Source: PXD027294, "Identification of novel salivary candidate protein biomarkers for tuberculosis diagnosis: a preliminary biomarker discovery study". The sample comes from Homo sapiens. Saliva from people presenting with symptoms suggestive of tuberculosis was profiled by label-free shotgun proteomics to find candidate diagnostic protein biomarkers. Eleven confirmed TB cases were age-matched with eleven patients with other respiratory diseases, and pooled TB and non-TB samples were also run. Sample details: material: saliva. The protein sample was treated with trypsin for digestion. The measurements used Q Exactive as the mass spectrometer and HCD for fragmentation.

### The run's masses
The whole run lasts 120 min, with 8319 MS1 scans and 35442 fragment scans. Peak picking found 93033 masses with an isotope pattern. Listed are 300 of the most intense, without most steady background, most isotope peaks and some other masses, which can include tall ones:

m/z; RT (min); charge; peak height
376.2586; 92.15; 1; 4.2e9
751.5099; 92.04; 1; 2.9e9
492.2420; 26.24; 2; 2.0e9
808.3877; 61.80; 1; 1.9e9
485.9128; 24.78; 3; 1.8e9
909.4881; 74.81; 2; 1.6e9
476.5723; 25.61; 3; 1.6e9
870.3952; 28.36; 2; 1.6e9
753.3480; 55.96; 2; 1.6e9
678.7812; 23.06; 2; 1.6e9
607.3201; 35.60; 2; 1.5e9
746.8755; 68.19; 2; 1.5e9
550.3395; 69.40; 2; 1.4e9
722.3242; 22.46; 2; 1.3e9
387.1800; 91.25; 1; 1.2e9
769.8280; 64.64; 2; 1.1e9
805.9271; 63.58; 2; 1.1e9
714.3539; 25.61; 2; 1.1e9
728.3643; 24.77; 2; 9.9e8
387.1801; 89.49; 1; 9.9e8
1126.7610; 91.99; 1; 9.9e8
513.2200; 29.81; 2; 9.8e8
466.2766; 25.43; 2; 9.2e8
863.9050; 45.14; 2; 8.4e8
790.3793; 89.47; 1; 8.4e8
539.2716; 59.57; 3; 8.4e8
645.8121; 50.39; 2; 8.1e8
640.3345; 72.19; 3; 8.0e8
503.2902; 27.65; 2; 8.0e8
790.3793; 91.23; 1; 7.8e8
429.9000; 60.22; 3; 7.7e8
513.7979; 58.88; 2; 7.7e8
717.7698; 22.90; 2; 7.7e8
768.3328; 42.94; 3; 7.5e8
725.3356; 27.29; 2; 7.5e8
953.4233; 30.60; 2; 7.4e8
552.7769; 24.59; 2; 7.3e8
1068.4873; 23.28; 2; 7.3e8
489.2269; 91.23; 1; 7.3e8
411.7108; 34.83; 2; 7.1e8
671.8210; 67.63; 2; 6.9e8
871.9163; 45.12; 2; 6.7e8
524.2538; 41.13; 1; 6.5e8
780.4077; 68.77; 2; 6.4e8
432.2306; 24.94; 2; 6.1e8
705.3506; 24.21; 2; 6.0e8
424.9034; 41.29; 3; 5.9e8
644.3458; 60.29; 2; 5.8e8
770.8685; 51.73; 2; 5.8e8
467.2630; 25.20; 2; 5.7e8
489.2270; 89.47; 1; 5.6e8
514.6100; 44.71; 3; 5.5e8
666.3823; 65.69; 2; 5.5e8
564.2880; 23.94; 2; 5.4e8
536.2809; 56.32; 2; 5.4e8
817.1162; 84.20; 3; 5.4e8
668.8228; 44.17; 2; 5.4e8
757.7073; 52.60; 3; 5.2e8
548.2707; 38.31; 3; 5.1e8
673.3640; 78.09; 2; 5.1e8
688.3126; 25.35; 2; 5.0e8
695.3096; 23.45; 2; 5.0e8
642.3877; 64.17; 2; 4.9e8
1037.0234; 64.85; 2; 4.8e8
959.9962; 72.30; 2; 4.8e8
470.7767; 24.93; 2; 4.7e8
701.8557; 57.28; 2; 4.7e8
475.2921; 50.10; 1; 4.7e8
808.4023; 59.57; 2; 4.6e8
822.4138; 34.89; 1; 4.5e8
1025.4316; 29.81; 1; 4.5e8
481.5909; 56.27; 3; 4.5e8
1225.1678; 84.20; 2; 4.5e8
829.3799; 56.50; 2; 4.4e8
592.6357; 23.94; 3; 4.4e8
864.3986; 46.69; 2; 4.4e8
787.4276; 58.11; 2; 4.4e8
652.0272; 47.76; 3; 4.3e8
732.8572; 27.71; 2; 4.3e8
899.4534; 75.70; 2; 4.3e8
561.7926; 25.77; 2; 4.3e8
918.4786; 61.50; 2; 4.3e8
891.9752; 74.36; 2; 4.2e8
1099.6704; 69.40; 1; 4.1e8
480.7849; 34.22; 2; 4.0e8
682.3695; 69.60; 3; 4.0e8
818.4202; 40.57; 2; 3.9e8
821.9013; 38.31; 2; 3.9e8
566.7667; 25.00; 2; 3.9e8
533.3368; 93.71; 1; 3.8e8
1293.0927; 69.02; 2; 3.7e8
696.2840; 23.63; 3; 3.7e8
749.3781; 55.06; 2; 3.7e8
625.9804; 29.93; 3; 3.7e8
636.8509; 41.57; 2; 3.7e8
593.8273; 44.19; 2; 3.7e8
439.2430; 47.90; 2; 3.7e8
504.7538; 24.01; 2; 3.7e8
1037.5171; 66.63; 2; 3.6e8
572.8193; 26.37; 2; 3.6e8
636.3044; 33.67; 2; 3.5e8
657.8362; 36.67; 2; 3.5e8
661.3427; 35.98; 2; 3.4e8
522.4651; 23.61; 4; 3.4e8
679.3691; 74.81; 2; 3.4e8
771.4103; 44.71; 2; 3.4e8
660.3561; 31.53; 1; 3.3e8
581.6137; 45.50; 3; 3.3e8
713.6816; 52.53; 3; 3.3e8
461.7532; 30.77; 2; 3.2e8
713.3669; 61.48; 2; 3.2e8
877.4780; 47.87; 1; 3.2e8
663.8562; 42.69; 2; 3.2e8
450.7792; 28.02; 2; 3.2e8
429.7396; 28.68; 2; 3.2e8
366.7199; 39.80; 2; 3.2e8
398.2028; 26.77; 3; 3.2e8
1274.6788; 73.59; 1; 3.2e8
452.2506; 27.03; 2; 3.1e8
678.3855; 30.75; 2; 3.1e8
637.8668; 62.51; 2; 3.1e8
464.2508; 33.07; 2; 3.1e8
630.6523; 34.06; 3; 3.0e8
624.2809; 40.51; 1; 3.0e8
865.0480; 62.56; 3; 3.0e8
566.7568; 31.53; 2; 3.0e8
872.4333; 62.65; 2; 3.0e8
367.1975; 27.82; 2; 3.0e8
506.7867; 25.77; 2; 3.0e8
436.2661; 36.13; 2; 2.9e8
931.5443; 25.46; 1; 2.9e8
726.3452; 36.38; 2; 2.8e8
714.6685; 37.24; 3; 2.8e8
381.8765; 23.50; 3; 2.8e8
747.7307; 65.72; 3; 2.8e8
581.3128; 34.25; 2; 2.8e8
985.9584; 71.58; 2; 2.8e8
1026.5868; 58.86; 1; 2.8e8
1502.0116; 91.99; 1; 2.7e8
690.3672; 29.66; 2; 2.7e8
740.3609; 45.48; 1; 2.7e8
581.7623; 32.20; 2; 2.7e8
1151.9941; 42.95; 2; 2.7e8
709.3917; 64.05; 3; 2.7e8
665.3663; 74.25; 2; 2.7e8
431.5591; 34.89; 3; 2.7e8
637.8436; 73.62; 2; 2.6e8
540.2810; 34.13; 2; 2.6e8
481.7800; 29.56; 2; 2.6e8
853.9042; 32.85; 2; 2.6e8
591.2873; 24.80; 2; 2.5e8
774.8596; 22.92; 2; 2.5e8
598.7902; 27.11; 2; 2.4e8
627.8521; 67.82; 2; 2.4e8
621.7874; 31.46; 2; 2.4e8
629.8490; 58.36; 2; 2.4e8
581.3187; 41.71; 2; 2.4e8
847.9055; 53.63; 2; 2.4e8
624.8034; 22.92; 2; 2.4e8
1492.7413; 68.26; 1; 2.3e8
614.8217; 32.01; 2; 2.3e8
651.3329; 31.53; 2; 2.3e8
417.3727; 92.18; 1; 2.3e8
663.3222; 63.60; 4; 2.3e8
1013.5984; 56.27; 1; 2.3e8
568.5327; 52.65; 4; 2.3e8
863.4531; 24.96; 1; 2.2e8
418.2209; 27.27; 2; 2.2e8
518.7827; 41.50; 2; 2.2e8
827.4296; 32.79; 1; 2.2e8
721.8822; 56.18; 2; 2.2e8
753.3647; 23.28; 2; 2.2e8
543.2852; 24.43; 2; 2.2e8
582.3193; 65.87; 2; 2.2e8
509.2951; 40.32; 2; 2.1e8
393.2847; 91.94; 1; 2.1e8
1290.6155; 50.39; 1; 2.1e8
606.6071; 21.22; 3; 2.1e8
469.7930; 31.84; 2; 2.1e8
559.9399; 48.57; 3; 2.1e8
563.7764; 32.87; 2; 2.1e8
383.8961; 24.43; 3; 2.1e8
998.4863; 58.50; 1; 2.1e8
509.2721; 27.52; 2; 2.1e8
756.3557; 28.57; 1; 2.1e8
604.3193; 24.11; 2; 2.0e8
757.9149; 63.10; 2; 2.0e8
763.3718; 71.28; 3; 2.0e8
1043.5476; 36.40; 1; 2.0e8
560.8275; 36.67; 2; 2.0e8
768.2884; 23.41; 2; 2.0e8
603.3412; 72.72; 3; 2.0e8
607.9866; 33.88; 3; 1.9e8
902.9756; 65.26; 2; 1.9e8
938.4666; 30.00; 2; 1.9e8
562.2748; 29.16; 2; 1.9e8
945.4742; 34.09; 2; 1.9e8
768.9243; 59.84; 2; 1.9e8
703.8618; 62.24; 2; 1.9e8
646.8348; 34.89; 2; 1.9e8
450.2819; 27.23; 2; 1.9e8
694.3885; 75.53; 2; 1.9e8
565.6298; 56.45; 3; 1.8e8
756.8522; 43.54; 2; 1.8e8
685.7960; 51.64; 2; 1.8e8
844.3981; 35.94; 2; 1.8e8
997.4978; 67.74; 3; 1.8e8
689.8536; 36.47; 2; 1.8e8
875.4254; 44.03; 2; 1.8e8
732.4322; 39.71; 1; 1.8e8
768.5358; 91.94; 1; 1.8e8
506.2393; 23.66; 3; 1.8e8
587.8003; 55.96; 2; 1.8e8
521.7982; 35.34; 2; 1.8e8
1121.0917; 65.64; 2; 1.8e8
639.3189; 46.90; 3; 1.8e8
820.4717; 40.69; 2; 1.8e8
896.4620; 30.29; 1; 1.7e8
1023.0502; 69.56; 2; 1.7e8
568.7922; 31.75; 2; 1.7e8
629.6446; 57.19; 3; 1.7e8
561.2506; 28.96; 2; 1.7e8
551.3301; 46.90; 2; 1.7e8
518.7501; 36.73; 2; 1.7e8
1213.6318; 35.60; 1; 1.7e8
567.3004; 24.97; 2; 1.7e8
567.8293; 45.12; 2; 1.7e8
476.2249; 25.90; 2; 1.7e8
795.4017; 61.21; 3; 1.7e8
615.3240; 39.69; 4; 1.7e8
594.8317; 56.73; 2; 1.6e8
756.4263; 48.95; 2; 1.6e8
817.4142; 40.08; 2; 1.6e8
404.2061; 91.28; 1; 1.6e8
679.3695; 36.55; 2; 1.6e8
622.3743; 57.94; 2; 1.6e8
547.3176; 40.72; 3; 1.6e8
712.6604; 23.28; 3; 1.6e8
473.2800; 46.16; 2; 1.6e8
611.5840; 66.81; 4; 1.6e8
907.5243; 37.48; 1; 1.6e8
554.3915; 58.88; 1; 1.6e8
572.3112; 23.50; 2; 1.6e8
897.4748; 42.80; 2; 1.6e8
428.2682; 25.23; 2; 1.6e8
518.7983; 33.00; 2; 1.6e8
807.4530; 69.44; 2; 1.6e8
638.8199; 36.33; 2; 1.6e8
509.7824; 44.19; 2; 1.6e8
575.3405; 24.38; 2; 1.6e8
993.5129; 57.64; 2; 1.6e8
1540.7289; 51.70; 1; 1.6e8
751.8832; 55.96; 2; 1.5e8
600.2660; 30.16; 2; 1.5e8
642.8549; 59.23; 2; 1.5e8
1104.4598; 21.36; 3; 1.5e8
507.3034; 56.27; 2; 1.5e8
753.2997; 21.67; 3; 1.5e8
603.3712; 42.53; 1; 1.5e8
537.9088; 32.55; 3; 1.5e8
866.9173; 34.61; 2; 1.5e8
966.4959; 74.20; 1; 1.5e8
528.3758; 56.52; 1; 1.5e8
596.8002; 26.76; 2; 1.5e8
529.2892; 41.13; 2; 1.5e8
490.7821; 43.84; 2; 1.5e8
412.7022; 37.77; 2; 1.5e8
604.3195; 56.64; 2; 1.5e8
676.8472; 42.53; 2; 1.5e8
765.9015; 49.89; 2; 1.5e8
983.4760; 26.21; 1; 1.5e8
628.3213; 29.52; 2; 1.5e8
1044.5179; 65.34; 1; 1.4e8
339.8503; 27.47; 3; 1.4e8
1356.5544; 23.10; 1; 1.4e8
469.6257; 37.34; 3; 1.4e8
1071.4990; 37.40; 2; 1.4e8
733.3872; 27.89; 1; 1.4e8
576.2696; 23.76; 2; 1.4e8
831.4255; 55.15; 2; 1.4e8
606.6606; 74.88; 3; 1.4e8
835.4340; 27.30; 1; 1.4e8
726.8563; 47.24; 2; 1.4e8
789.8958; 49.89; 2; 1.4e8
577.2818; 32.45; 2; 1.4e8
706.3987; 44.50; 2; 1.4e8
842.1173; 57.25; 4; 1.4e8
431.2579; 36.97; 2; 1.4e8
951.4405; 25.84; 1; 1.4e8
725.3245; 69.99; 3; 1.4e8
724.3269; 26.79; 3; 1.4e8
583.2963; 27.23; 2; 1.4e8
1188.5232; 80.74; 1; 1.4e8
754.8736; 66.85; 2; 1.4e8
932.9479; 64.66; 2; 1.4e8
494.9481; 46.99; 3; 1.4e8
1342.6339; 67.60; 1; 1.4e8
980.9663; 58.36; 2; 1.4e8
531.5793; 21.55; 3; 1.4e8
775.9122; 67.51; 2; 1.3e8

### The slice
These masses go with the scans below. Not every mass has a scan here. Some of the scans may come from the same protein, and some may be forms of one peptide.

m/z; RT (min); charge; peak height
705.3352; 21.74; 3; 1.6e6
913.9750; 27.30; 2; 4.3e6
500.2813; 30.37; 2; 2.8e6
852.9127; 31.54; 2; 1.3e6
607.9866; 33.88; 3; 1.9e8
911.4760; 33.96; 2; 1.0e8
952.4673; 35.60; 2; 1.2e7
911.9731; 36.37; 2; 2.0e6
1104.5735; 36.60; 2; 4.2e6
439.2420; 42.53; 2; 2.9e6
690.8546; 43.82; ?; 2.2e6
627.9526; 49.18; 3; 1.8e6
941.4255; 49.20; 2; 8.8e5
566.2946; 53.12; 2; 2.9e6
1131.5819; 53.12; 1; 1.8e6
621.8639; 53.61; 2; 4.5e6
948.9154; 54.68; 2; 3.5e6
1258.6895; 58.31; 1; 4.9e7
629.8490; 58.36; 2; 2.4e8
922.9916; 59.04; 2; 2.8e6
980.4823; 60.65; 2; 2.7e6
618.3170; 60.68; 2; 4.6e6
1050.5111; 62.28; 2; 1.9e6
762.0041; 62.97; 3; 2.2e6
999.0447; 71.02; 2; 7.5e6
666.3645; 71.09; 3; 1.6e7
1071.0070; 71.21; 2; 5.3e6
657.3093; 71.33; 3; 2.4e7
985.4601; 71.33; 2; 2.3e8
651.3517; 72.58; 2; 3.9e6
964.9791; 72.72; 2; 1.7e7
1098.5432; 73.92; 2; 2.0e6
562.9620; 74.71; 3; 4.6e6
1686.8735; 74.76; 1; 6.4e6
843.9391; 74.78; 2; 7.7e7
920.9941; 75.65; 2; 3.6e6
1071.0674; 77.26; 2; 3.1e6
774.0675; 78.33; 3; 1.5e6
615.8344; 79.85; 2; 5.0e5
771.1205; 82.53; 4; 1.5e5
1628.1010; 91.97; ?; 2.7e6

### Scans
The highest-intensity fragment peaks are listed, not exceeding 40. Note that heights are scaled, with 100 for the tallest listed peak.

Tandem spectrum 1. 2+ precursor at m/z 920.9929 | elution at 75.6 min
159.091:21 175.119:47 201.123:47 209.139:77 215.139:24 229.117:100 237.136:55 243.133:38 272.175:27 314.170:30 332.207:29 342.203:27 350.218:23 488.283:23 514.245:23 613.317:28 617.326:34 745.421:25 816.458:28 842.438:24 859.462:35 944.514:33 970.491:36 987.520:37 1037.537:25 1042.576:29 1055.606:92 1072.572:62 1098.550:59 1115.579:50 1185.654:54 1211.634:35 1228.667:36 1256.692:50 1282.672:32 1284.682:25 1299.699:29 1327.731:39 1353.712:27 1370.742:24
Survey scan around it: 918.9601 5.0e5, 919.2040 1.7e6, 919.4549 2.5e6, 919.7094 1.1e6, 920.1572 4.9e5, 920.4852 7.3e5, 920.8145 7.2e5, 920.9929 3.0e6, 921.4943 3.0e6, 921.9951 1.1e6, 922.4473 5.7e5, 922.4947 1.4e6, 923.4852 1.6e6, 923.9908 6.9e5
Peptide call: VELEAALQQAK[+43.0058]EELAR
Probability correct: 0.40
Runners-up: anything else, 0.60
Protein: Keratin, type II cytoskeletal 4 (KRT4, P19013) (or a close relative), a common contaminant, if the peptide is right
Matched peaks:
y1+: 175.119
y4+: 488.283
y5+: 617.326
y7+: 859.462
y8+: 987.520
y9+: 1115.579
y10+: 1228.667
y11+: 1299.699
y12+: 1370.742
b2+: 229.117
b3+: 342.203
b6+: 613.317
b12+: 1353.712
y7-NH3+: 842.438
y8-NH3+: 970.491
y9-NH3+: 1098.550
y10-NH3+: 1211.634
y11-NH3+: 1282.672
a2+: 201.123
internal EL-CO: 215.139
internal EL: 243.133
internal LEA: 314.170

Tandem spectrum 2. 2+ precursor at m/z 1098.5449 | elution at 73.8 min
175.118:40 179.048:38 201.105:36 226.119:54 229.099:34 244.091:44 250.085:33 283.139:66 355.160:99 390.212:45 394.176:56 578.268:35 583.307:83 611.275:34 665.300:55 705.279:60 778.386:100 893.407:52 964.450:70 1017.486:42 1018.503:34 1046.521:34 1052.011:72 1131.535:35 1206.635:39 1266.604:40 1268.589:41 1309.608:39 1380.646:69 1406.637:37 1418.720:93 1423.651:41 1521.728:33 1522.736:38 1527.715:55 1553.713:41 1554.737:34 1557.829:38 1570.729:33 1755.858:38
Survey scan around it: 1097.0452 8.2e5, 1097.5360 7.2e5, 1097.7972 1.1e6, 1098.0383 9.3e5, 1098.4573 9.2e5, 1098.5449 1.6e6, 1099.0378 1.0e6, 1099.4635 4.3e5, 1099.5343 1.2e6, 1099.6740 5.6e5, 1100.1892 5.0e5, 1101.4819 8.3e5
Peptide call: LGVQDLFNSSK[+43.0058]ADLSGMSGAR
Probability correct: 0.85
Runners-up: anything else, 0.15
Protein: Leukocyte elastase inhibitor (SERPINB1, P30740)
Matched peaks:
y1+: 175.118
y4+: 390.212
y6+: 578.268
y7+: 665.300
y8+: 778.386
y9+: 893.407
y10+: 964.450
y13+: 1309.608
y14+: 1423.651
y15+: 1570.729
y14-NH3+: 1406.637
y15-NH3+: 1553.713

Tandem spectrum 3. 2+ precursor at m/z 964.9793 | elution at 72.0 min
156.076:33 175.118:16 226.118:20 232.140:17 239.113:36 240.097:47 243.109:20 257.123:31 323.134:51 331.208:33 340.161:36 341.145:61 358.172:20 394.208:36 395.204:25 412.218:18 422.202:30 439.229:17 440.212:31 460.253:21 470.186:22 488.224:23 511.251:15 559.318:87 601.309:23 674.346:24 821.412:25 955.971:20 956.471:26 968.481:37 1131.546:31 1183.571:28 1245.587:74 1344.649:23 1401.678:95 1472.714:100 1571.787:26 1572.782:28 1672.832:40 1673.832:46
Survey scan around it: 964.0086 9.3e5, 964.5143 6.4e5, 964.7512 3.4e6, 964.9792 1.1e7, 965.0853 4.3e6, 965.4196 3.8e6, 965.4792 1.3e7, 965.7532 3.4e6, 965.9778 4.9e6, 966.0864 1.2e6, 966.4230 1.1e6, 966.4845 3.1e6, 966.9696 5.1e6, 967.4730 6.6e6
Peptide call: unknown

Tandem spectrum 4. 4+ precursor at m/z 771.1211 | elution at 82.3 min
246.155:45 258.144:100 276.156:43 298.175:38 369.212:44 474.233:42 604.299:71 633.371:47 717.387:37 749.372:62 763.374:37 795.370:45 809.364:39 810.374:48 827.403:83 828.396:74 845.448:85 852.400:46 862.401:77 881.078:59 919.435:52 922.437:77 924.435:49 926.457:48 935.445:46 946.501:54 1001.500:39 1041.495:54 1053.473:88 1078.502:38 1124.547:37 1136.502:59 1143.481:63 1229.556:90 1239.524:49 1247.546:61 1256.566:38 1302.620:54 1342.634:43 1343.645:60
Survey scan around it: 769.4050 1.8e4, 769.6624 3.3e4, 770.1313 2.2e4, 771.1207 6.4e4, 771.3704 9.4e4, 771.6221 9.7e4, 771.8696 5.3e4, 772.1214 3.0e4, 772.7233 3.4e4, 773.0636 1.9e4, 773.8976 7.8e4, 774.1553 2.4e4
Peptide call: unidentified

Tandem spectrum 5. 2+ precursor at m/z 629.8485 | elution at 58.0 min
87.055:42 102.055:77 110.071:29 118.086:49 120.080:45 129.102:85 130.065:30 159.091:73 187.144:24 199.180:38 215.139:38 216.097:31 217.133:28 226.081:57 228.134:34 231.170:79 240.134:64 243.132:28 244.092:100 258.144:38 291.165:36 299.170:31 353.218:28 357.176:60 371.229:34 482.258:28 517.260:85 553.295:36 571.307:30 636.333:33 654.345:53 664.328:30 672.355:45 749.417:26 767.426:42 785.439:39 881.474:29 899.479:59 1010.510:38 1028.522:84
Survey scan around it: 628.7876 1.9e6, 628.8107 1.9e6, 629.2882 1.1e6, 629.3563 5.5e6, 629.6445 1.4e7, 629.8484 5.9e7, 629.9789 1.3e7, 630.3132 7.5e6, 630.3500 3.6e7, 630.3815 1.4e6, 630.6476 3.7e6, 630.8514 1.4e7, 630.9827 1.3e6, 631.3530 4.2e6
Peptide call: EKLEATINELV
Probability correct: 0.99
Runners-up: none found
Protein: Thioredoxin (TXN, P10599)
Matched peaks:
y1+: 118.086
y2+: 231.170
b2+: 258.144
b3+: 371.229
b5+: 571.307
b6+: 672.355
b7+: 785.439
b8+: 899.479
b9+: 1028.522
b2-H2O+: 240.134
b3-H2O+: 353.218
b4-H2O+: 482.258
b5-H2O+: 553.295
b6-H2O+: 654.345
b7-H2O+: 767.426
b8-H2O+: 881.474
b9-H2O+: 1010.510
a1+: 102.055
internal TI-CO: 187.144
internal TI: 215.139
internal NE-CO: 216.097
internal NE-H2O: 226.081
internal IN: 228.134
internal LE: 243.132
internal NE: 244.092
internal INE: 357.176
imm(N): 87.055

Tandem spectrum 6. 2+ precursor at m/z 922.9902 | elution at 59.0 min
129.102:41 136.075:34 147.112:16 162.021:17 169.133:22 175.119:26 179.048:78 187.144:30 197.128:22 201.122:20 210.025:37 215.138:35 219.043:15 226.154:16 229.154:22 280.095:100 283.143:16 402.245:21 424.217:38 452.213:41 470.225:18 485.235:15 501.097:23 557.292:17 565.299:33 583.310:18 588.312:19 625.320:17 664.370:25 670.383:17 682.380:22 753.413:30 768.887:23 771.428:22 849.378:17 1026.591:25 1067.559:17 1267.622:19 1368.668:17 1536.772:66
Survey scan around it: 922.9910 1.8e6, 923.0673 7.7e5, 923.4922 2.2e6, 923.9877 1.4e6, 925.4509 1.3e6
Peptide call: ESGPVLVKPTETLTLTC[+57.0215]
Probability correct: 0.90
Runners-up: none found
Protein: Immunoglobulin heavy variable 2-26 (IGHV2-26, A0A0B4J1V2)
Matched peaks:
y1+: 179.048
y2+: 280.095
b5+: 470.225
b6+: 583.310
b7+: 682.380
b5-H2O+: 452.213
b6-H2O+: 565.299
b7-H2O+: 664.370

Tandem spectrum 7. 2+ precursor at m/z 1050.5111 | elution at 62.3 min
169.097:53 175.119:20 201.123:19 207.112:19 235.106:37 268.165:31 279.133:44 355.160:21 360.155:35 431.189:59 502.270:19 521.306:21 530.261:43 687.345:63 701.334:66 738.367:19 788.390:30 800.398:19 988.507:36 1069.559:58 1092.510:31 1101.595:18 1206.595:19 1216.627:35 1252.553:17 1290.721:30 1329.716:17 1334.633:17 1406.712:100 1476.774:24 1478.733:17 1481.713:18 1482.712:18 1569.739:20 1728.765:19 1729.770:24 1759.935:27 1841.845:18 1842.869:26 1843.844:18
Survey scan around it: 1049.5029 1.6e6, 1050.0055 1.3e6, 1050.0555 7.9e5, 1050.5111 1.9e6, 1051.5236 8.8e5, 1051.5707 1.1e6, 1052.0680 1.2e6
Peptide call: KQLC[+57.0215]SFEIYEVPWENR via the M+2 peak
Probability correct: 0.99
Runners-up: none found
Protein: Cystatin-SN (CST1, P01037)
Matched peaks:
y1+: 175.119
y5+: 701.334
y6+: 800.398
y8+: 1092.510
y10+: 1334.633
y11+: 1481.713
y13+: 1728.765
y14+: 1841.845
y11+ M+1: 1482.712
y13+ M+1: 1729.770

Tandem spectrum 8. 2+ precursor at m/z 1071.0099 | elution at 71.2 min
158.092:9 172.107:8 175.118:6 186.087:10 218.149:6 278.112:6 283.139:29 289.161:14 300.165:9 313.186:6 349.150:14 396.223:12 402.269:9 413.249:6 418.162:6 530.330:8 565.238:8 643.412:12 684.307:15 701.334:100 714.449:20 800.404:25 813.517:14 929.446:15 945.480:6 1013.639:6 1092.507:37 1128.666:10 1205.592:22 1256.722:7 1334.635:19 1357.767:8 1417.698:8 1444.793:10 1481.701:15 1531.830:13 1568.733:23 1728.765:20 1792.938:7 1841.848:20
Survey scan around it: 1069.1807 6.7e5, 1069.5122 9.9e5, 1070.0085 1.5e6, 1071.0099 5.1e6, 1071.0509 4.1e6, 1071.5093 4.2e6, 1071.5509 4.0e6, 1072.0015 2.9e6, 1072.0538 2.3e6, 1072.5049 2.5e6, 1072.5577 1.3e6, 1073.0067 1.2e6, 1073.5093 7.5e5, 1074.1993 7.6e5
Peptide call: [+43.0058]-KQLC[+57.0215]SFEIYEVPWENR
Probability correct: 0.70
Runners-up: K[+43.0058]QLC[+57.0215]SFEIYEVPWENR, 0.20
Protein: Cystatin-SN (CST1, P01037)
Matched peaks (first sequence):
y1+: 175.118
y2+: 289.161
y5+: 701.334
y6+: 800.404
y7+: 929.446
y8+: 1092.507
y9+: 1205.592
y10+: 1334.635
y11+: 1481.701
y12+: 1568.733
y13+: 1728.765
y14+: 1841.848
b1+: 172.107
b2+: 300.165
b3+: 413.249
y1-NH3+: 158.092
y5-NH3+: 684.307
b2-NH3+: 283.139
b3-NH3+: 396.223

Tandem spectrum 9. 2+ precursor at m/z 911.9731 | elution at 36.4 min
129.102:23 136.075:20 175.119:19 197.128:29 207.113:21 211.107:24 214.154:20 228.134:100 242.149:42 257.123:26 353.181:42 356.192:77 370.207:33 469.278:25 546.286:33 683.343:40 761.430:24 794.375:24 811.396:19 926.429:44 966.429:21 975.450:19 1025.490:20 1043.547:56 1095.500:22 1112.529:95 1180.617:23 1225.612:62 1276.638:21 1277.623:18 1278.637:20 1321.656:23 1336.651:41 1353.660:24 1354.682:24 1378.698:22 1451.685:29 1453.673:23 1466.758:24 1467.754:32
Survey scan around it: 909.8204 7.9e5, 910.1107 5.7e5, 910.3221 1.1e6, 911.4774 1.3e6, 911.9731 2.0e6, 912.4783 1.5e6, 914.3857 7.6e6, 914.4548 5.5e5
Peptide call: VQQLQISVDQHGDNLK via the M+1 peak
Probability correct: 0.90
Runners-up: none found
Protein: Keratin, type II cytoskeletal 4 (KRT4, P19013) (or a close relative), a common contaminant
Matched peaks:
y5+: 546.286
y6+: 683.343
y7+: 811.396
y8+: 926.429
y9+: 1025.490
y10+: 1112.529
y11+: 1225.612
y12+: 1353.660
y13+: 1466.758
b2+: 228.134
b3+: 356.192
b4+: 469.278
y1-H2O+: 129.102
y7-NH3+: 794.375
y10-NH3+: 1095.500
y12-NH3+: 1336.651
b2-NH3+: 211.107
internal QL-CO: 214.154
internal QL: 242.149
internal QQ: 257.123
internal QQL: 370.207
y13+ M+1: 1467.754

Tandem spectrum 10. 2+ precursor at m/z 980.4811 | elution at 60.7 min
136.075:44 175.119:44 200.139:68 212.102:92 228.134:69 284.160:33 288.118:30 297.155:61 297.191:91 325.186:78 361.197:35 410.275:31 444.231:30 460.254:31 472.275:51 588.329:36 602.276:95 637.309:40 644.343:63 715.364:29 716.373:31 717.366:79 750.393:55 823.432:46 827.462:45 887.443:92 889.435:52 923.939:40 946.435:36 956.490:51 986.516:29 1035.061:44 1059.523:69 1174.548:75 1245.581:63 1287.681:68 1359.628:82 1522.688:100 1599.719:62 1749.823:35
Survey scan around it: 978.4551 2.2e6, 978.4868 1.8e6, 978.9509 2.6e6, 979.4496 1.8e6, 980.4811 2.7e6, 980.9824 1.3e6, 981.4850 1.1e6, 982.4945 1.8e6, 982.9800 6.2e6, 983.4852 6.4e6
Peptide call: IPGGIYNADLNDEWVQR
Probability correct: 0.99
Runners-up: none found
Protein: Cystatin-SN (CST1, P01037)
Matched peaks:
y1+: 175.119
y4+: 588.329
y5+: 717.366
y7+: 946.435
y8+: 1059.523
y9+: 1174.548
y10+: 1245.581
y11+: 1359.628
y12+: 1522.688
y15+: 1749.823
y16++: 923.939
b4+: 325.186
a4+: 297.191
internal PGG: 212.102
internal GGI: 228.134
imm(Y): 136.075

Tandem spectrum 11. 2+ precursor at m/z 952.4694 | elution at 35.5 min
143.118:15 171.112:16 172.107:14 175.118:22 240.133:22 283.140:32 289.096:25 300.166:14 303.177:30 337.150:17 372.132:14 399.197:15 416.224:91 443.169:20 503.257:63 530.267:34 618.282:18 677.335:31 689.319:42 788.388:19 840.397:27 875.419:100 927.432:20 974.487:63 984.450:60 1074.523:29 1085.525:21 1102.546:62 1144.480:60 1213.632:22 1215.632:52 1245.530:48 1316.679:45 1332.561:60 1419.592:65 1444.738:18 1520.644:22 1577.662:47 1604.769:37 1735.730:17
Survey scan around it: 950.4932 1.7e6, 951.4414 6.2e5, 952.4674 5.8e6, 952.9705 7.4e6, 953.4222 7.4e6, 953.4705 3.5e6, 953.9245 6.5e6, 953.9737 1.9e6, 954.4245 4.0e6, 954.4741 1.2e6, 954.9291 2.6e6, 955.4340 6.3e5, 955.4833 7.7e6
Peptide call: [+43.0058]-KQC[+57.0215]QTLQVSVADAEQR
Probability correct: 0.65
Runners-up: K[+43.0058]QC[+57.0215]QTLQVSVADAEQR, 0.25
Protein: Keratin, type II cytoskeletal 4 (KRT4, P19013) (or a close relative), a common contaminant
Matched peaks (first sequence):
y1+: 175.118
y2+: 303.177
y4+: 503.257
y5+: 618.282
y6+: 689.319
y7+: 788.388
y8+: 875.419
y9+: 974.487
y10+: 1102.546
y12+: 1316.679
y13+: 1444.738
y14+: 1604.769
b1+: 172.107
b2+: 300.166
y10-NH3+: 1085.525
b2-NH3+: 283.140
b3-NH3+: 443.169
internal VA-CO: 143.118
internal VA: 171.112
internal QC[+57.0215]: 289.096

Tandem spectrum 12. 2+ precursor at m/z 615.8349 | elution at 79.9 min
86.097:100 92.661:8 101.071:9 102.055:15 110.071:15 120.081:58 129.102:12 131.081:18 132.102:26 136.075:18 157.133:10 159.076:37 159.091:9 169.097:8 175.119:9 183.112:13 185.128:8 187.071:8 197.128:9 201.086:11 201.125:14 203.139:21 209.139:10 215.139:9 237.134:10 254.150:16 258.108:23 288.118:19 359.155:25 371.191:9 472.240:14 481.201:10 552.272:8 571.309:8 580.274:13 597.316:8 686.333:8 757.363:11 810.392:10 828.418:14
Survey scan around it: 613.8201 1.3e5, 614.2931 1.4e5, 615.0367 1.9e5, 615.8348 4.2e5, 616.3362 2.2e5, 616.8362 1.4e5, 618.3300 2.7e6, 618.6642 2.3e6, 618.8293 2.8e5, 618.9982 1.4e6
Peptide call: TGEAIVDAALSAL
Probability correct: 0.99
Runners-up: none found
Protein: Protein disulfide-isomerase A6 (PDIA6, Q15084)
Matched peaks:
y1+: 132.102
y2+: 203.139
b2+: 159.076
b3+: 288.118
b4+: 359.155
b5+: 472.240
b6+: 571.309
b7+: 686.333
b8+: 757.363
y2-H2O+: 185.128
b9-H2O+: 810.392
a2+: 131.081
internal GE: 187.071
internal EA: 201.086
internal GEA: 258.108
internal GEAI: 371.191
imm(L/I): 86.097
imm(E): 102.055

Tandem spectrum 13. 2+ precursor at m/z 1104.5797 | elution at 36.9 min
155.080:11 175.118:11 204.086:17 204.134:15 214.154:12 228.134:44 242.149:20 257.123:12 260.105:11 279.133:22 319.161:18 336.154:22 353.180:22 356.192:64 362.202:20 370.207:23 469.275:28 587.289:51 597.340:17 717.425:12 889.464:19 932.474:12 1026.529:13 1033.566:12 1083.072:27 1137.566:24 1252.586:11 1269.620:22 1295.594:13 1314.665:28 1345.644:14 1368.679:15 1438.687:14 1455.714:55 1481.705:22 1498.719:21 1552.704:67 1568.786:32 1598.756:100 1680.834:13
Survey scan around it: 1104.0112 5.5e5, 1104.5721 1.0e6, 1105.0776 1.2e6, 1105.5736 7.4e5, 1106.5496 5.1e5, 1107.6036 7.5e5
Peptide call: no peptide assigned

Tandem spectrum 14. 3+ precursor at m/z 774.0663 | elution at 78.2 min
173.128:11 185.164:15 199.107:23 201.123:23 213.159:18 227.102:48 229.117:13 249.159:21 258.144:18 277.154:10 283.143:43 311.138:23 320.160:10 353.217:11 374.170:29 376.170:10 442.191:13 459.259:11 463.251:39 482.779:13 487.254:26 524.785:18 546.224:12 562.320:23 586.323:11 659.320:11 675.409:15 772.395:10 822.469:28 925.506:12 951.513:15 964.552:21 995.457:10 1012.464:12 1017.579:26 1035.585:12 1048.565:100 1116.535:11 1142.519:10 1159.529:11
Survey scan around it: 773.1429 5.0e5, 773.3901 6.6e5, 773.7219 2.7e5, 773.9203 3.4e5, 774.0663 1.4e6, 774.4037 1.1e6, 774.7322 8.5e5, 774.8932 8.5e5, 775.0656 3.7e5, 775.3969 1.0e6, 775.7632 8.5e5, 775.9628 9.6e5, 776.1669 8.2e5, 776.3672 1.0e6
Peptide call: LYGEK[+43.0058]TYNFLPEFLVSTQK
Probability correct: 0.55
Runners-up: [+43.0058]-LYGEKTYNFLPEFLVSTQK, 0.25; anything else, 0.20
Protein: Leukocyte elastase inhibitor (SERPINB1, P30740)
Matched peaks (first sequence):
y4+: 463.251
y5+: 562.320
y6+: 675.409
y7+: 822.469
y8+: 951.513
y9+: 1048.565
y9++: 524.785
b2+: 277.154
b8+: 1012.464
b9+: 1159.529
y2-NH3+: 258.144
b8-NH3+: 995.457
b9-NH3+: 1142.519
a2+: 249.159
internal LV-CO: 185.164
internal PE-CO: 199.107
internal LV: 213.159
internal PE: 227.102
internal PEF: 374.170
internal FLPE: 487.254
internal PEFLV: 586.323

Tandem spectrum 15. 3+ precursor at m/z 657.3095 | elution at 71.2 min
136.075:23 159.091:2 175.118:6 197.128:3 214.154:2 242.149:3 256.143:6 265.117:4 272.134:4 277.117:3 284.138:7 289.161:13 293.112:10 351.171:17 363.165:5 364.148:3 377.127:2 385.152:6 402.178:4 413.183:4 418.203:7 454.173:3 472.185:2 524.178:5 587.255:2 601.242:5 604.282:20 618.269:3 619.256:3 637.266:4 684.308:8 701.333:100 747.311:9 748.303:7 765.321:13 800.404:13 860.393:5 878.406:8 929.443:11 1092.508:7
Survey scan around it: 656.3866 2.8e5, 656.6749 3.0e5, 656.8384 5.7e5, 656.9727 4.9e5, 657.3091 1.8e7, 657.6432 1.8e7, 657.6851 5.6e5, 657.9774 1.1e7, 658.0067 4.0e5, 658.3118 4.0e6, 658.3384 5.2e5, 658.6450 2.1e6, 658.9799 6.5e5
Peptide call: QLC[+57.0215]SFEIYEVPWENR
Probability correct: 0.99
Runners-up: none found
Protein: Cystatin-SN (CST1, P01037)
Matched peaks:
y1+: 175.118
y2+: 289.161
y3+: 418.203
y4+: 604.282
y5+: 701.333
y5++: 351.171
y6+: 800.404
y7+: 929.443
y8+: 1092.508
b2+: 242.149
b3+: 402.178
b6+: 765.321
b7+: 878.406
y2-NH3+: 272.134
y4-NH3+: 587.255
y5-NH3+: 684.308
b3-NH3+: 385.152
b4-NH3+: 472.185
b5-H2O+: 618.269
b5-NH3+: 619.256
b6-H2O+: 747.311
b7-H2O+: 860.393
a2+: 214.154
internal VP: 197.128
internal PW-CO: 256.143
internal YE-CO: 265.117
internal FE: 277.117
internal PW: 284.138
internal YE: 293.112
internal SFE: 364.148
internal PWE: 413.183
internal C[+57.0215]SFE: 524.178
imm(Y): 136.075
imm(W): 159.091

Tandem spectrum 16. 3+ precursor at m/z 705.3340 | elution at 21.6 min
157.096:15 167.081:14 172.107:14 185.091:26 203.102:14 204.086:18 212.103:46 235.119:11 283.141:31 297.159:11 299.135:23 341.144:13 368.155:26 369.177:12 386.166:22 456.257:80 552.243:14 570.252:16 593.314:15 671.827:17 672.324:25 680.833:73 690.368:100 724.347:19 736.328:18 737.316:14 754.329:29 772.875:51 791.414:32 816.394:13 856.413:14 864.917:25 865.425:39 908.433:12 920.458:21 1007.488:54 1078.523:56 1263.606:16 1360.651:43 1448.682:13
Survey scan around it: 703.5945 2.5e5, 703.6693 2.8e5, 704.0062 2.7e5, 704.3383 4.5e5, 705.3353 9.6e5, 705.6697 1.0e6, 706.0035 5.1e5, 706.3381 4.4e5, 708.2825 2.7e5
Peptide call: PNSSPSPSPGQASETPHPRPS
Probability correct: 0.99
Runners-up: none found
Protein: Sulfotransferase 2B1 (SULT2B1, O00204)
Matched peaks:
y2+: 203.102
y4+: 456.257
y5+: 593.314
y5++: 297.159
y6+: 690.368
y7+: 791.414
y8+: 920.458
y9+: 1007.488
y10+: 1078.523
y12+: 1263.606
y13+: 1360.651
y13++: 680.833
y14++: 724.347
y15++: 772.875
y16++: 816.394
y17++: 864.917
y18++: 908.433
b2+: 212.103
b3+: 299.135
b4+: 386.166
b6+: 570.252
b8+: 754.329
y2-H2O+: 185.091
y13-H2O++: 671.827
y13-NH3++: 672.324
b4-H2O+: 368.155
b6-H2O+: 552.243
b8-H2O+: 736.328
b8-NH3+: 737.316
internal PH: 235.119
internal PGQ: 283.141
internal SPSP: 369.177
y17++ M+1: 865.425

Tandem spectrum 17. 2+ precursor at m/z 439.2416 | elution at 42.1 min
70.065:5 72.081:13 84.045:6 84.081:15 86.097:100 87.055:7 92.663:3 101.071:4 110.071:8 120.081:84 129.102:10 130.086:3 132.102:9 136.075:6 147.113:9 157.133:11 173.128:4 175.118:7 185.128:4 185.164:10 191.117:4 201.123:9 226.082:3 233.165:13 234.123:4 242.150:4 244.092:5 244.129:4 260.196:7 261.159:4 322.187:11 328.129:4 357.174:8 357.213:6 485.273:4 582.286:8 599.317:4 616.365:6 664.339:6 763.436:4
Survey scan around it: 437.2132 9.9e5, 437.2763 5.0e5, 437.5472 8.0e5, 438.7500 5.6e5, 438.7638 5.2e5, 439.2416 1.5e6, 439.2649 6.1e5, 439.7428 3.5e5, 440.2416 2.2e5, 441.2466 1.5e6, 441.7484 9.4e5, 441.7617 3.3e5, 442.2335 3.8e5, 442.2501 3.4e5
Peptide call: NFELNLK
Probability correct: 0.98
Runners-up: none found
Protein: Pentatricopeptide repeat-containing protein 1, mitochondrial (PTCD1, O75127)
Matched peaks:
y1+: 147.113
y2+: 260.196
y5+: 616.365
y6+: 763.436
y1-H2O+: 129.102
y1-NH3+: 130.086
y3-NH3+: 357.213
a1+: 87.055
a2+: 234.123
internal ELN: 357.174
imm(E-H2O): 84.045
imm(K-NH3): 84.081
imm(L/I): 86.097
imm(F): 120.081

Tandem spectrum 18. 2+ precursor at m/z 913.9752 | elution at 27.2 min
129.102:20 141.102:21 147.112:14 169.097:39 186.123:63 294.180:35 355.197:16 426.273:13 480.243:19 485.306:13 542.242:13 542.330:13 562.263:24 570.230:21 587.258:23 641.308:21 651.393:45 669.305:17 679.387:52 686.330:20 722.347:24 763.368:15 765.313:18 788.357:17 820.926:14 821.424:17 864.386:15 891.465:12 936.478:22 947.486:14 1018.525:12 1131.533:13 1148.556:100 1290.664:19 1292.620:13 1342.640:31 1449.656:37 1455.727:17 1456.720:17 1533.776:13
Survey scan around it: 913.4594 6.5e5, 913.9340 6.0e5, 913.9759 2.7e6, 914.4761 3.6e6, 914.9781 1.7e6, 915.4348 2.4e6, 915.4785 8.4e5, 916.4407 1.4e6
Peptide call: KVIYSQPSARSEGEFK via the M+1 peak
Probability correct: 0.30
Runners-up: QVGHQVLEAYARYHR, 0.05; anything else, 0.65
Protein: Junctional adhesion molecule A (F11R, Q9Y624), if the peptide is right
Matched peaks (first sequence):
y1+: 147.112
y2+: 294.180
y4+: 480.243
y1-H2O+: 129.102

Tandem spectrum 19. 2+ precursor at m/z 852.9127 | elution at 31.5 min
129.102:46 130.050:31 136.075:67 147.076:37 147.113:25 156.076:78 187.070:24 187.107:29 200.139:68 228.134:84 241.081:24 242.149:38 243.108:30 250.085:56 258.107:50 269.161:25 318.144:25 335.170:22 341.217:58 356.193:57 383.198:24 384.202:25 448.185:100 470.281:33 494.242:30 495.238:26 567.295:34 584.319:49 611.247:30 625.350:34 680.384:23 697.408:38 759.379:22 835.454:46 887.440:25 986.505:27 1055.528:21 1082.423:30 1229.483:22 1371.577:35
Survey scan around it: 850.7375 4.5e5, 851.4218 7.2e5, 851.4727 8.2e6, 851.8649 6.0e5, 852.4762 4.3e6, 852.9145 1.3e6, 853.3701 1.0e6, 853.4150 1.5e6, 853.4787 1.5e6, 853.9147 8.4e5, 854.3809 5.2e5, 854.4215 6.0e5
Peptide call: KQC[+57.0215]QTLQVSVADAEQ
Probability correct: 0.90
Runners-up: none found
Protein: Keratin, type II cytoskeletal 4 (KRT4, P19013) (or a close relative), a common contaminant
Matched peaks:
y1+: 147.076
b6+: 759.379
b7+: 887.440
b8+: 986.505
y1-NH3+: 130.050
y2-H2O+: 258.107
b9-H2O+: 1055.528

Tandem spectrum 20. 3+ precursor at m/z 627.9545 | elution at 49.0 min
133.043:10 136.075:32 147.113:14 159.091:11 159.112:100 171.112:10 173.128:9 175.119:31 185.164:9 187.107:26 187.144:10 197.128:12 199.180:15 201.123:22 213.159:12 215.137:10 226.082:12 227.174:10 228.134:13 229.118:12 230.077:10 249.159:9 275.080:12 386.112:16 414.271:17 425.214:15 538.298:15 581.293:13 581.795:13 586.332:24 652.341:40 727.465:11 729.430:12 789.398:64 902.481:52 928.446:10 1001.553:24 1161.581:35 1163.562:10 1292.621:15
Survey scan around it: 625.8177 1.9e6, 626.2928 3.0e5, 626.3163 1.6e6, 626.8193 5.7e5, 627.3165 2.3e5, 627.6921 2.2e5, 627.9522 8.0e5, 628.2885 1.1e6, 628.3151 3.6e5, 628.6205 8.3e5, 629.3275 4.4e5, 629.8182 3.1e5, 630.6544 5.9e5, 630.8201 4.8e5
Peptide call: SVENC[+57.0215]MC[+57.0215]VLHNLSYR
Probability correct: 0.99
Runners-up: none found
Protein: Plakophilin-1 (PKP1, Q13835)
Matched peaks:
y1+: 175.119
y3+: 425.214
y4+: 538.298
y5+: 652.341
y6+: 789.398
y7+: 902.481
y8+: 1001.553
y9+: 1161.581
y9++: 581.293
y10+: 1292.621
b2+: 187.107
a2+: 159.112
internal LS-CO: 173.128
internal VL-CO: 185.164
internal LS: 201.123
internal VL: 213.159
internal NL: 228.134
internal VE: 229.118
internal NC[+57.0215]: 275.080
imm(C(cam)): 133.043
imm(Y): 136.075
y9++ M+1: 581.795

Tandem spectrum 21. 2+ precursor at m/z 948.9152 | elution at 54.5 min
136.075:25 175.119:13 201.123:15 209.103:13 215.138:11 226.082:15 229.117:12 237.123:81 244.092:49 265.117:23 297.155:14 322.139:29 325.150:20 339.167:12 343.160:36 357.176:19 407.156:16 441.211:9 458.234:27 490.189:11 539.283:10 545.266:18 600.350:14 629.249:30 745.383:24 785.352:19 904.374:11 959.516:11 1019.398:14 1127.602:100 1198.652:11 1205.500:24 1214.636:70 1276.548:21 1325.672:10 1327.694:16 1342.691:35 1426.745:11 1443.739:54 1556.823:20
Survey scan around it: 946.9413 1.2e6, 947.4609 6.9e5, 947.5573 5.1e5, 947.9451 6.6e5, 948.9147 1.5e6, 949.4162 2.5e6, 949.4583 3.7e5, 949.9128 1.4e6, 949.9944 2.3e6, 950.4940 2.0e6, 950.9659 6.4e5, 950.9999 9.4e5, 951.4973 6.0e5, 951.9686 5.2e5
Peptide call: TYGADLASVDFQHASEDA
Probability correct: 0.90
Runners-up: none found
Protein: Leukocyte elastase inhibitor (SERPINB1, P30740)
Matched peaks:
y6+: 629.249
y8+: 904.374
y9+: 1019.398
y11+: 1205.500
y12+: 1276.548
b2+: 265.117
b3+: 322.139
b5-H2O+: 490.189
a2+: 237.123
internal GAD: 244.092
internal GADL: 357.176
internal YGAD: 407.156
imm(Y): 136.075

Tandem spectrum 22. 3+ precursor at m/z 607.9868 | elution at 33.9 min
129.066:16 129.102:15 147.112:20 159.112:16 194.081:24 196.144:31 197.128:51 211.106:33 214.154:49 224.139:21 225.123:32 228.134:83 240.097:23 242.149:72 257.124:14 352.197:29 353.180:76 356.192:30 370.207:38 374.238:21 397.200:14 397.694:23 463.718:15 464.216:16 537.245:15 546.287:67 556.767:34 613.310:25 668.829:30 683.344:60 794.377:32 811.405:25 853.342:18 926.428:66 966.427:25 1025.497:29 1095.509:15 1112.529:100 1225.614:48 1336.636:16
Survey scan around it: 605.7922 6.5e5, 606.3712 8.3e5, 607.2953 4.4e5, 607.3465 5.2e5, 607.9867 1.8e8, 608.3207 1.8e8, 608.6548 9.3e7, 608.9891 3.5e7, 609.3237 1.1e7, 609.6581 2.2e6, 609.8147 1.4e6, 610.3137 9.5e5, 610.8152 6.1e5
Peptide call: VQQLQISVDQHGDNLK
Probability correct: 0.99
Runners-up: none found
Protein: Keratin, type II cytoskeletal 4 (KRT4, P19013) (or a close relative), a common contaminant
Matched peaks:
y1+: 147.112
y3+: 374.238
y5+: 546.287
y6+: 683.344
y7+: 811.405
y8+: 926.428
y8++: 463.718
y9+: 1025.497
y10+: 1112.529
y10++: 556.767
y11+: 1225.614
y11++: 613.310
b2+: 228.134
b3+: 356.192
y1-H2O+: 129.102
y7-NH3+: 794.377
y7-H2O++: 397.200
y7-NH3++: 397.694
y10-NH3+: 1095.509
y12-NH3+: 1336.636
y12-NH3++: 668.829
b2-NH3+: 211.106
internal QL-CO: 214.154
internal QL: 242.149
internal QQ: 257.124
internal QQL: 370.207
y8++ M+1: 464.216

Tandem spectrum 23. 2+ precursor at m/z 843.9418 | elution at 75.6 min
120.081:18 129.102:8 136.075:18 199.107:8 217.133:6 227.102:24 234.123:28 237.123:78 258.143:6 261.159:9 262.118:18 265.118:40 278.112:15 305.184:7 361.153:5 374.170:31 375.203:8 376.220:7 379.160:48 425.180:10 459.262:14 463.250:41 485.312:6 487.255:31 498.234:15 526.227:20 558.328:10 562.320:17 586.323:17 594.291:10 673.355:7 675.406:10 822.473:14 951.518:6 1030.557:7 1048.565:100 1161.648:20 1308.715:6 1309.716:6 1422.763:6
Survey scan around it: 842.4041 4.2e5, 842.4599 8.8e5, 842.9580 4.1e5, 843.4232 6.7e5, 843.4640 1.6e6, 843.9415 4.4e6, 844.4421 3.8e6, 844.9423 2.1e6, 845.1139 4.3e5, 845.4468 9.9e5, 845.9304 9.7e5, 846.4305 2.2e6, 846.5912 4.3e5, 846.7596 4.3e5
Peptide call: TYNFLPEFLVSTQK
Probability correct: 0.99
Runners-up: none found
Protein: Leukocyte elastase inhibitor (SERPINB1, P30740)
Matched peaks:
y3+: 376.220
y4+: 463.250
y5+: 562.320
y6+: 675.406
y7+: 822.473
y8+: 951.518
y9+: 1048.565
y10+: 1161.648
y11+: 1308.715
y12+: 1422.763
b2+: 265.118
b3+: 379.160
b4+: 526.227
y1-H2O+: 129.102
y2-NH3+: 258.143
y9-H2O+: 1030.557
b3-H2O+: 361.153
a2+: 237.123
a4+: 498.234
internal PE-CO: 199.107
internal PE: 227.102
internal NF-CO: 234.123
internal FL: 261.159
internal NF: 262.118
internal YN: 278.112
internal PEF: 374.170
internal NFL: 375.203
internal YNF: 425.180
internal FLPE: 487.255
internal PEFLV: 586.323
internal PEFLVS: 673.355
imm(F): 120.081
imm(Y): 136.075
y11+ M+1: 1309.716

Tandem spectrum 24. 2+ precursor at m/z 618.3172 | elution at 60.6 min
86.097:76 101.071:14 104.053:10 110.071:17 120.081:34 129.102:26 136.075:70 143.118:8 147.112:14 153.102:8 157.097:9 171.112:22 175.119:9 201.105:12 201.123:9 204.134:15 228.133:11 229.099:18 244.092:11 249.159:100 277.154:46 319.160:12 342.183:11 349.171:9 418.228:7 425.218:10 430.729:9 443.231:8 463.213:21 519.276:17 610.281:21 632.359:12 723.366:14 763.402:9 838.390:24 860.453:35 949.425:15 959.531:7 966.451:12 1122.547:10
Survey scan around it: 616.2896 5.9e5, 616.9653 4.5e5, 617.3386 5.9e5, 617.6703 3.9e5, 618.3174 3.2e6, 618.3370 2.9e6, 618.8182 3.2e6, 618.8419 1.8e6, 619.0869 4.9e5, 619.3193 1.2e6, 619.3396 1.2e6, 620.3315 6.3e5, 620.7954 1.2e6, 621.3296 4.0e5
Peptide call: LGVQDLFNS[+27.9949]SK
Probability correct: 0.45
Runners-up: LGVQDLFNSS[+27.9949]K, 0.45
Protein: Leukocyte elastase inhibitor (SERPINB1, P30740)
Matched peaks (first sequence):
y1+: 147.112
y3+: 349.171
y4+: 463.213
y5+: 610.281
y6+: 723.366
y7+: 838.390
y8+: 966.451
y10+: 1122.547
b2+: 171.112
y1-H2O+: 129.102
y8-NH3+: 949.425
b2-H2O+: 153.102
a2+: 143.118
imm(L/I): 86.097
imm(Q): 101.071
imm(F): 120.081

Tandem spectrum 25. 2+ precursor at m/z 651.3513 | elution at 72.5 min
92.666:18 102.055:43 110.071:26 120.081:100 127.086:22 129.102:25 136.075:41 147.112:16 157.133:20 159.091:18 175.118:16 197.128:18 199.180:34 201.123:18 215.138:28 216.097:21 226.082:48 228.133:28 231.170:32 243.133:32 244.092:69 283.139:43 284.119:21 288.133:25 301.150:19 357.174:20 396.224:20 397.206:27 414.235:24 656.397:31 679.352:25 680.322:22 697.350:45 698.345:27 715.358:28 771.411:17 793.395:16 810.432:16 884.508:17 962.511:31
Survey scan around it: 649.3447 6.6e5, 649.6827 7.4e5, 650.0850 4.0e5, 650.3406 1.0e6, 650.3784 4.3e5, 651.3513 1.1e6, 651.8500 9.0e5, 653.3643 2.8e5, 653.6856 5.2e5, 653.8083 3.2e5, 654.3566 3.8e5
Peptide call: EK[+43.0058]LEATINELV
Probability correct: 0.35
Runners-up: anything else, 0.65
Protein: Thioredoxin (TXN, P10599), if the peptide is right
Matched peaks:
y2+: 231.170
b2+: 301.150
b3+: 414.235
b6+: 715.358
b2-H2O+: 283.139
b2-NH3+: 284.119
b3-H2O+: 396.224
b3-NH3+: 397.206
b6-H2O+: 697.350
b6-NH3+: 698.345
b7-H2O+: 810.432
a1+: 102.055
internal INE: 357.174

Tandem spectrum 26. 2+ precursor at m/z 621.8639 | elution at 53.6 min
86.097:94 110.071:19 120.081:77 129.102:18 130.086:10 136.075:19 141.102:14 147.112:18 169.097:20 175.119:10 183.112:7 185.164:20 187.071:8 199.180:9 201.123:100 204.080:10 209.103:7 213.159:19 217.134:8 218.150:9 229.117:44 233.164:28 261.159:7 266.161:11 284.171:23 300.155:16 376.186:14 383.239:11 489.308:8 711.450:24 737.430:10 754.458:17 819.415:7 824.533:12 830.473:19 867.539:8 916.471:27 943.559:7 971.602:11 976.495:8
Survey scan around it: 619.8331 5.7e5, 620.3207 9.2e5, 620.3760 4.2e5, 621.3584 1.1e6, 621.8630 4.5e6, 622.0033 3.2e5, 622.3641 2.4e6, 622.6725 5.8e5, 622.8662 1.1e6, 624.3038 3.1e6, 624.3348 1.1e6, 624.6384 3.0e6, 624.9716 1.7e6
Peptide call: DIFISK[+43.0058]IVHK
Probability correct: 0.85
Runners-up: anything else, 0.15
Protein: Leukocyte elastase inhibitor (SERPINB1, P30740)
Matched peaks:
y1+: 147.112
y2+: 284.171
y3+: 383.239
y6+: 754.458
y7+: 867.539
b2+: 229.117
b3+: 376.186
y1-H2O+: 129.102
y1-NH3+: 130.086
y2-H2O+: 266.161
y6-NH3+: 737.430
a2+: 201.123
internal IV-CO: 185.164
internal IV: 213.159
internal IF-CO: 233.164
internal IF: 261.159
imm(L/I): 86.097
imm(H): 110.071
imm(F): 120.081

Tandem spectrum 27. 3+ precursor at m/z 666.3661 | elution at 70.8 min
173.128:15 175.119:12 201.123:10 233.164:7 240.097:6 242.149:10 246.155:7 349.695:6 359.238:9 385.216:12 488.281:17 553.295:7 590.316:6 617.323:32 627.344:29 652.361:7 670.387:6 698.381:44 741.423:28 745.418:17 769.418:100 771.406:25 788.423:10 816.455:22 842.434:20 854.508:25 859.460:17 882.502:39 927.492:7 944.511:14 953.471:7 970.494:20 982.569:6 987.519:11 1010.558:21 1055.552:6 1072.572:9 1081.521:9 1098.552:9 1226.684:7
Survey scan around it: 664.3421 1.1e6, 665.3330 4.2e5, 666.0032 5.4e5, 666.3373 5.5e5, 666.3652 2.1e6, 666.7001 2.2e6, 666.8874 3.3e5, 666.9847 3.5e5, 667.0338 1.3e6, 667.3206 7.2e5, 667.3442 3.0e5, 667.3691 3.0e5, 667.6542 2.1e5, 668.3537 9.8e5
Peptide call: RVELEAALQQAK[+43.0058]EELAR
Probability correct: 0.90
Runners-up: none found
Protein: Keratin, type II cytoskeletal 4 (KRT4, P19013) (or a close relative), a common contaminant
Matched peaks:
y1+: 175.119
y2+: 246.155
y3+: 359.238
y4+: 488.281
y5+: 617.323
y6+: 788.423
y7+: 859.460
y8+: 987.519
b3+: 385.216
b5+: 627.344
b6+: 698.381
b6++: 349.695
b7+: 769.418
b8+: 882.502
b9+: 1010.558
y7-NH3+: 842.434
y8-NH3+: 970.494
y9-NH3+: 1098.552
a6+: 670.387
a7+: 741.423
a8+: 854.508
a9+: 982.569
internal LQ: 242.149

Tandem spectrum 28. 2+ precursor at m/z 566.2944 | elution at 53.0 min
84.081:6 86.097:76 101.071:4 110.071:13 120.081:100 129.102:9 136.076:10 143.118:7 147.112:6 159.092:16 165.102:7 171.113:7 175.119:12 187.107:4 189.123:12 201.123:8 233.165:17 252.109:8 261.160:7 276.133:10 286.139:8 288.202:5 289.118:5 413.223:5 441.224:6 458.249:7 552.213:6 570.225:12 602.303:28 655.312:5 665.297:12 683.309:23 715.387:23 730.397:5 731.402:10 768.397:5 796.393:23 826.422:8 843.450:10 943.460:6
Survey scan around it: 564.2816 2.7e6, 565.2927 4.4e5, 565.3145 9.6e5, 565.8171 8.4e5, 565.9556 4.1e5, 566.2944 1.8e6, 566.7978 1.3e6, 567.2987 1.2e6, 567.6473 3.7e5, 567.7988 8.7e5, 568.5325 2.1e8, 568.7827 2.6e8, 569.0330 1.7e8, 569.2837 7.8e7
Peptide call: HNSSGSILFLG
Probability correct: 0.99
Runners-up: none found
Protein: Leukocyte elastase inhibitor (SERPINB1, P30740)
Matched peaks:
y2+: 189.123
b2+: 252.109
b6+: 570.225
b7+: 683.309
b8+: 796.393
b9+: 943.460
y2-H2O+: 171.113
b6-H2O+: 552.213
b7-H2O+: 665.297
a7+: 655.312
a8+: 768.397
internal SI: 201.123
internal LF-CO: 233.165
internal LF: 261.160
imm(L/I): 86.097
imm(H): 110.071
imm(F): 120.081

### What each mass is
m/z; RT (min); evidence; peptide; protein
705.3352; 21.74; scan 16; PNSSPSPSPGQASETPHPRPS; SULT2B1
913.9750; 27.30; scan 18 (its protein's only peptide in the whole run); KVIYSQPSARSEGEFK via the M+1 peak (only a guess); F11R, if the peptide is right (rests on one peptide)
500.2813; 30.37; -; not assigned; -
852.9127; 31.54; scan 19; KQC[+57.0215]QTLQVSVADAEQ; KRT4 (or a close relative), a contaminant
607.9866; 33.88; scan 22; VQQLQISVDQHGDNLK; KRT4 (or a close relative), a contaminant
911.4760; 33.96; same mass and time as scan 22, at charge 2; VQQLQISVDQHGDNLK; KRT4 (or a close relative), a contaminant
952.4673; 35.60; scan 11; [+43.0058]-KQC[+57.0215]QTLQVSVADAEQR (site uncertain); KRT4 (or a close relative), a contaminant
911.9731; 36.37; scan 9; VQQLQISVDQHGDNLK via the M+1 peak; KRT4 (or a close relative), a contaminant
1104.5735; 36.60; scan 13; not assigned; -
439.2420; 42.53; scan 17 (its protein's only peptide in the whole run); NFELNLK; PTCD1 (rests on one peptide)
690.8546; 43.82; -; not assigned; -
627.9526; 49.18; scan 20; SVENC[+57.0215]MC[+57.0215]VLHNLSYR; PKP1
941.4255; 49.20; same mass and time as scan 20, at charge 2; SVENC[+57.0215]MC[+57.0215]VLHNLSYR; PKP1
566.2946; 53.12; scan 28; HNSSGSILFLG; SERPINB1
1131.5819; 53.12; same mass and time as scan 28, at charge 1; HNSSGSILFLG; SERPINB1
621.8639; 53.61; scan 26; DIFISK[+43.0058]IVHK; SERPINB1
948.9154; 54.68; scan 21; TYGADLASVDFQHASEDA; SERPINB1
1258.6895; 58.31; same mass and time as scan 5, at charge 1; EKLEATINELV; TXN
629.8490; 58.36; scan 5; EKLEATINELV; TXN
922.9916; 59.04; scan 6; ESGPVLVKPTETLTLTC[+57.0215]; IGHV2-26
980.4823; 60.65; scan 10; IPGGIYNADLNDEWVQR; CST1
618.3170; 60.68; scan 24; LGVQDLFNS[+27.9949]SK (site uncertain); SERPINB1
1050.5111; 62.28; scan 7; KQLC[+57.0215]SFEIYEVPWENR via the M+2 peak; CST1
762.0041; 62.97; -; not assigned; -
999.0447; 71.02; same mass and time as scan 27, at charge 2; RVELEAALQQAK[+43.0058]EELAR; KRT4 (or a close relative), a contaminant
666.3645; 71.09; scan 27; RVELEAALQQAK[+43.0058]EELAR; KRT4 (or a close relative), a contaminant
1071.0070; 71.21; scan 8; [+43.0058]-KQLC[+57.0215]SFEIYEVPWENR (site uncertain); CST1
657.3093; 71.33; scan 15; QLC[+57.0215]SFEIYEVPWENR; CST1
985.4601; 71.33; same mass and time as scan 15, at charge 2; QLC[+57.0215]SFEIYEVPWENR; CST1
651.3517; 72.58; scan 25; EK[+43.0058]LEATINELV (only a guess); TXN, if the peptide is right
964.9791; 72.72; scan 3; not assigned; -
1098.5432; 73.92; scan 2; LGVQDLFNSSK[+43.0058]ADLSGMSGAR; SERPINB1
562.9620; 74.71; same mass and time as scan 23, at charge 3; TYNFLPEFLVSTQK; SERPINB1
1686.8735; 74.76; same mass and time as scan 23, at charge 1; TYNFLPEFLVSTQK; SERPINB1
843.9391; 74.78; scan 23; TYNFLPEFLVSTQK; SERPINB1
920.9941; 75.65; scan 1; VELEAALQQAK[+43.0058]EELAR (only a guess); KRT4 (or a close relative), a contaminant, if the peptide is right
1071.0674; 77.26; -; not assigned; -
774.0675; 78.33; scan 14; LYGEK[+43.0058]TYNFLPEFLVSTQK (site uncertain); SERPINB1
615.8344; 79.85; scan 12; TGEAIVDAALSAL; PDIA6
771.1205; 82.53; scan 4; not assigned; -
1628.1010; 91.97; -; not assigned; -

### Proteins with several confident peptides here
- Scans 2, 14, 21, 23, 24, 26 and 28: 7 peptides of Leukocyte elastase inhibitor (SERPINB1, P30740). These scans cover residues 92-128, 291-321 and 364-374 of its 379 residues.
- Scans 7, 8, 10 and 15: 3 peptides of Cystatin-SN (CST1, P01037). These scans cover residues 30-46 and 115-130 of its 141 residues.
- Scans 9, 11, 19, 22 and 27: 4 peptides of Keratin, type II cytoskeletal 4 (KRT4, P19013), a common contaminant. These scans cover residues 334-349, 374-389 and 401-417 of its 520 residues. Scan 1 may belong here too.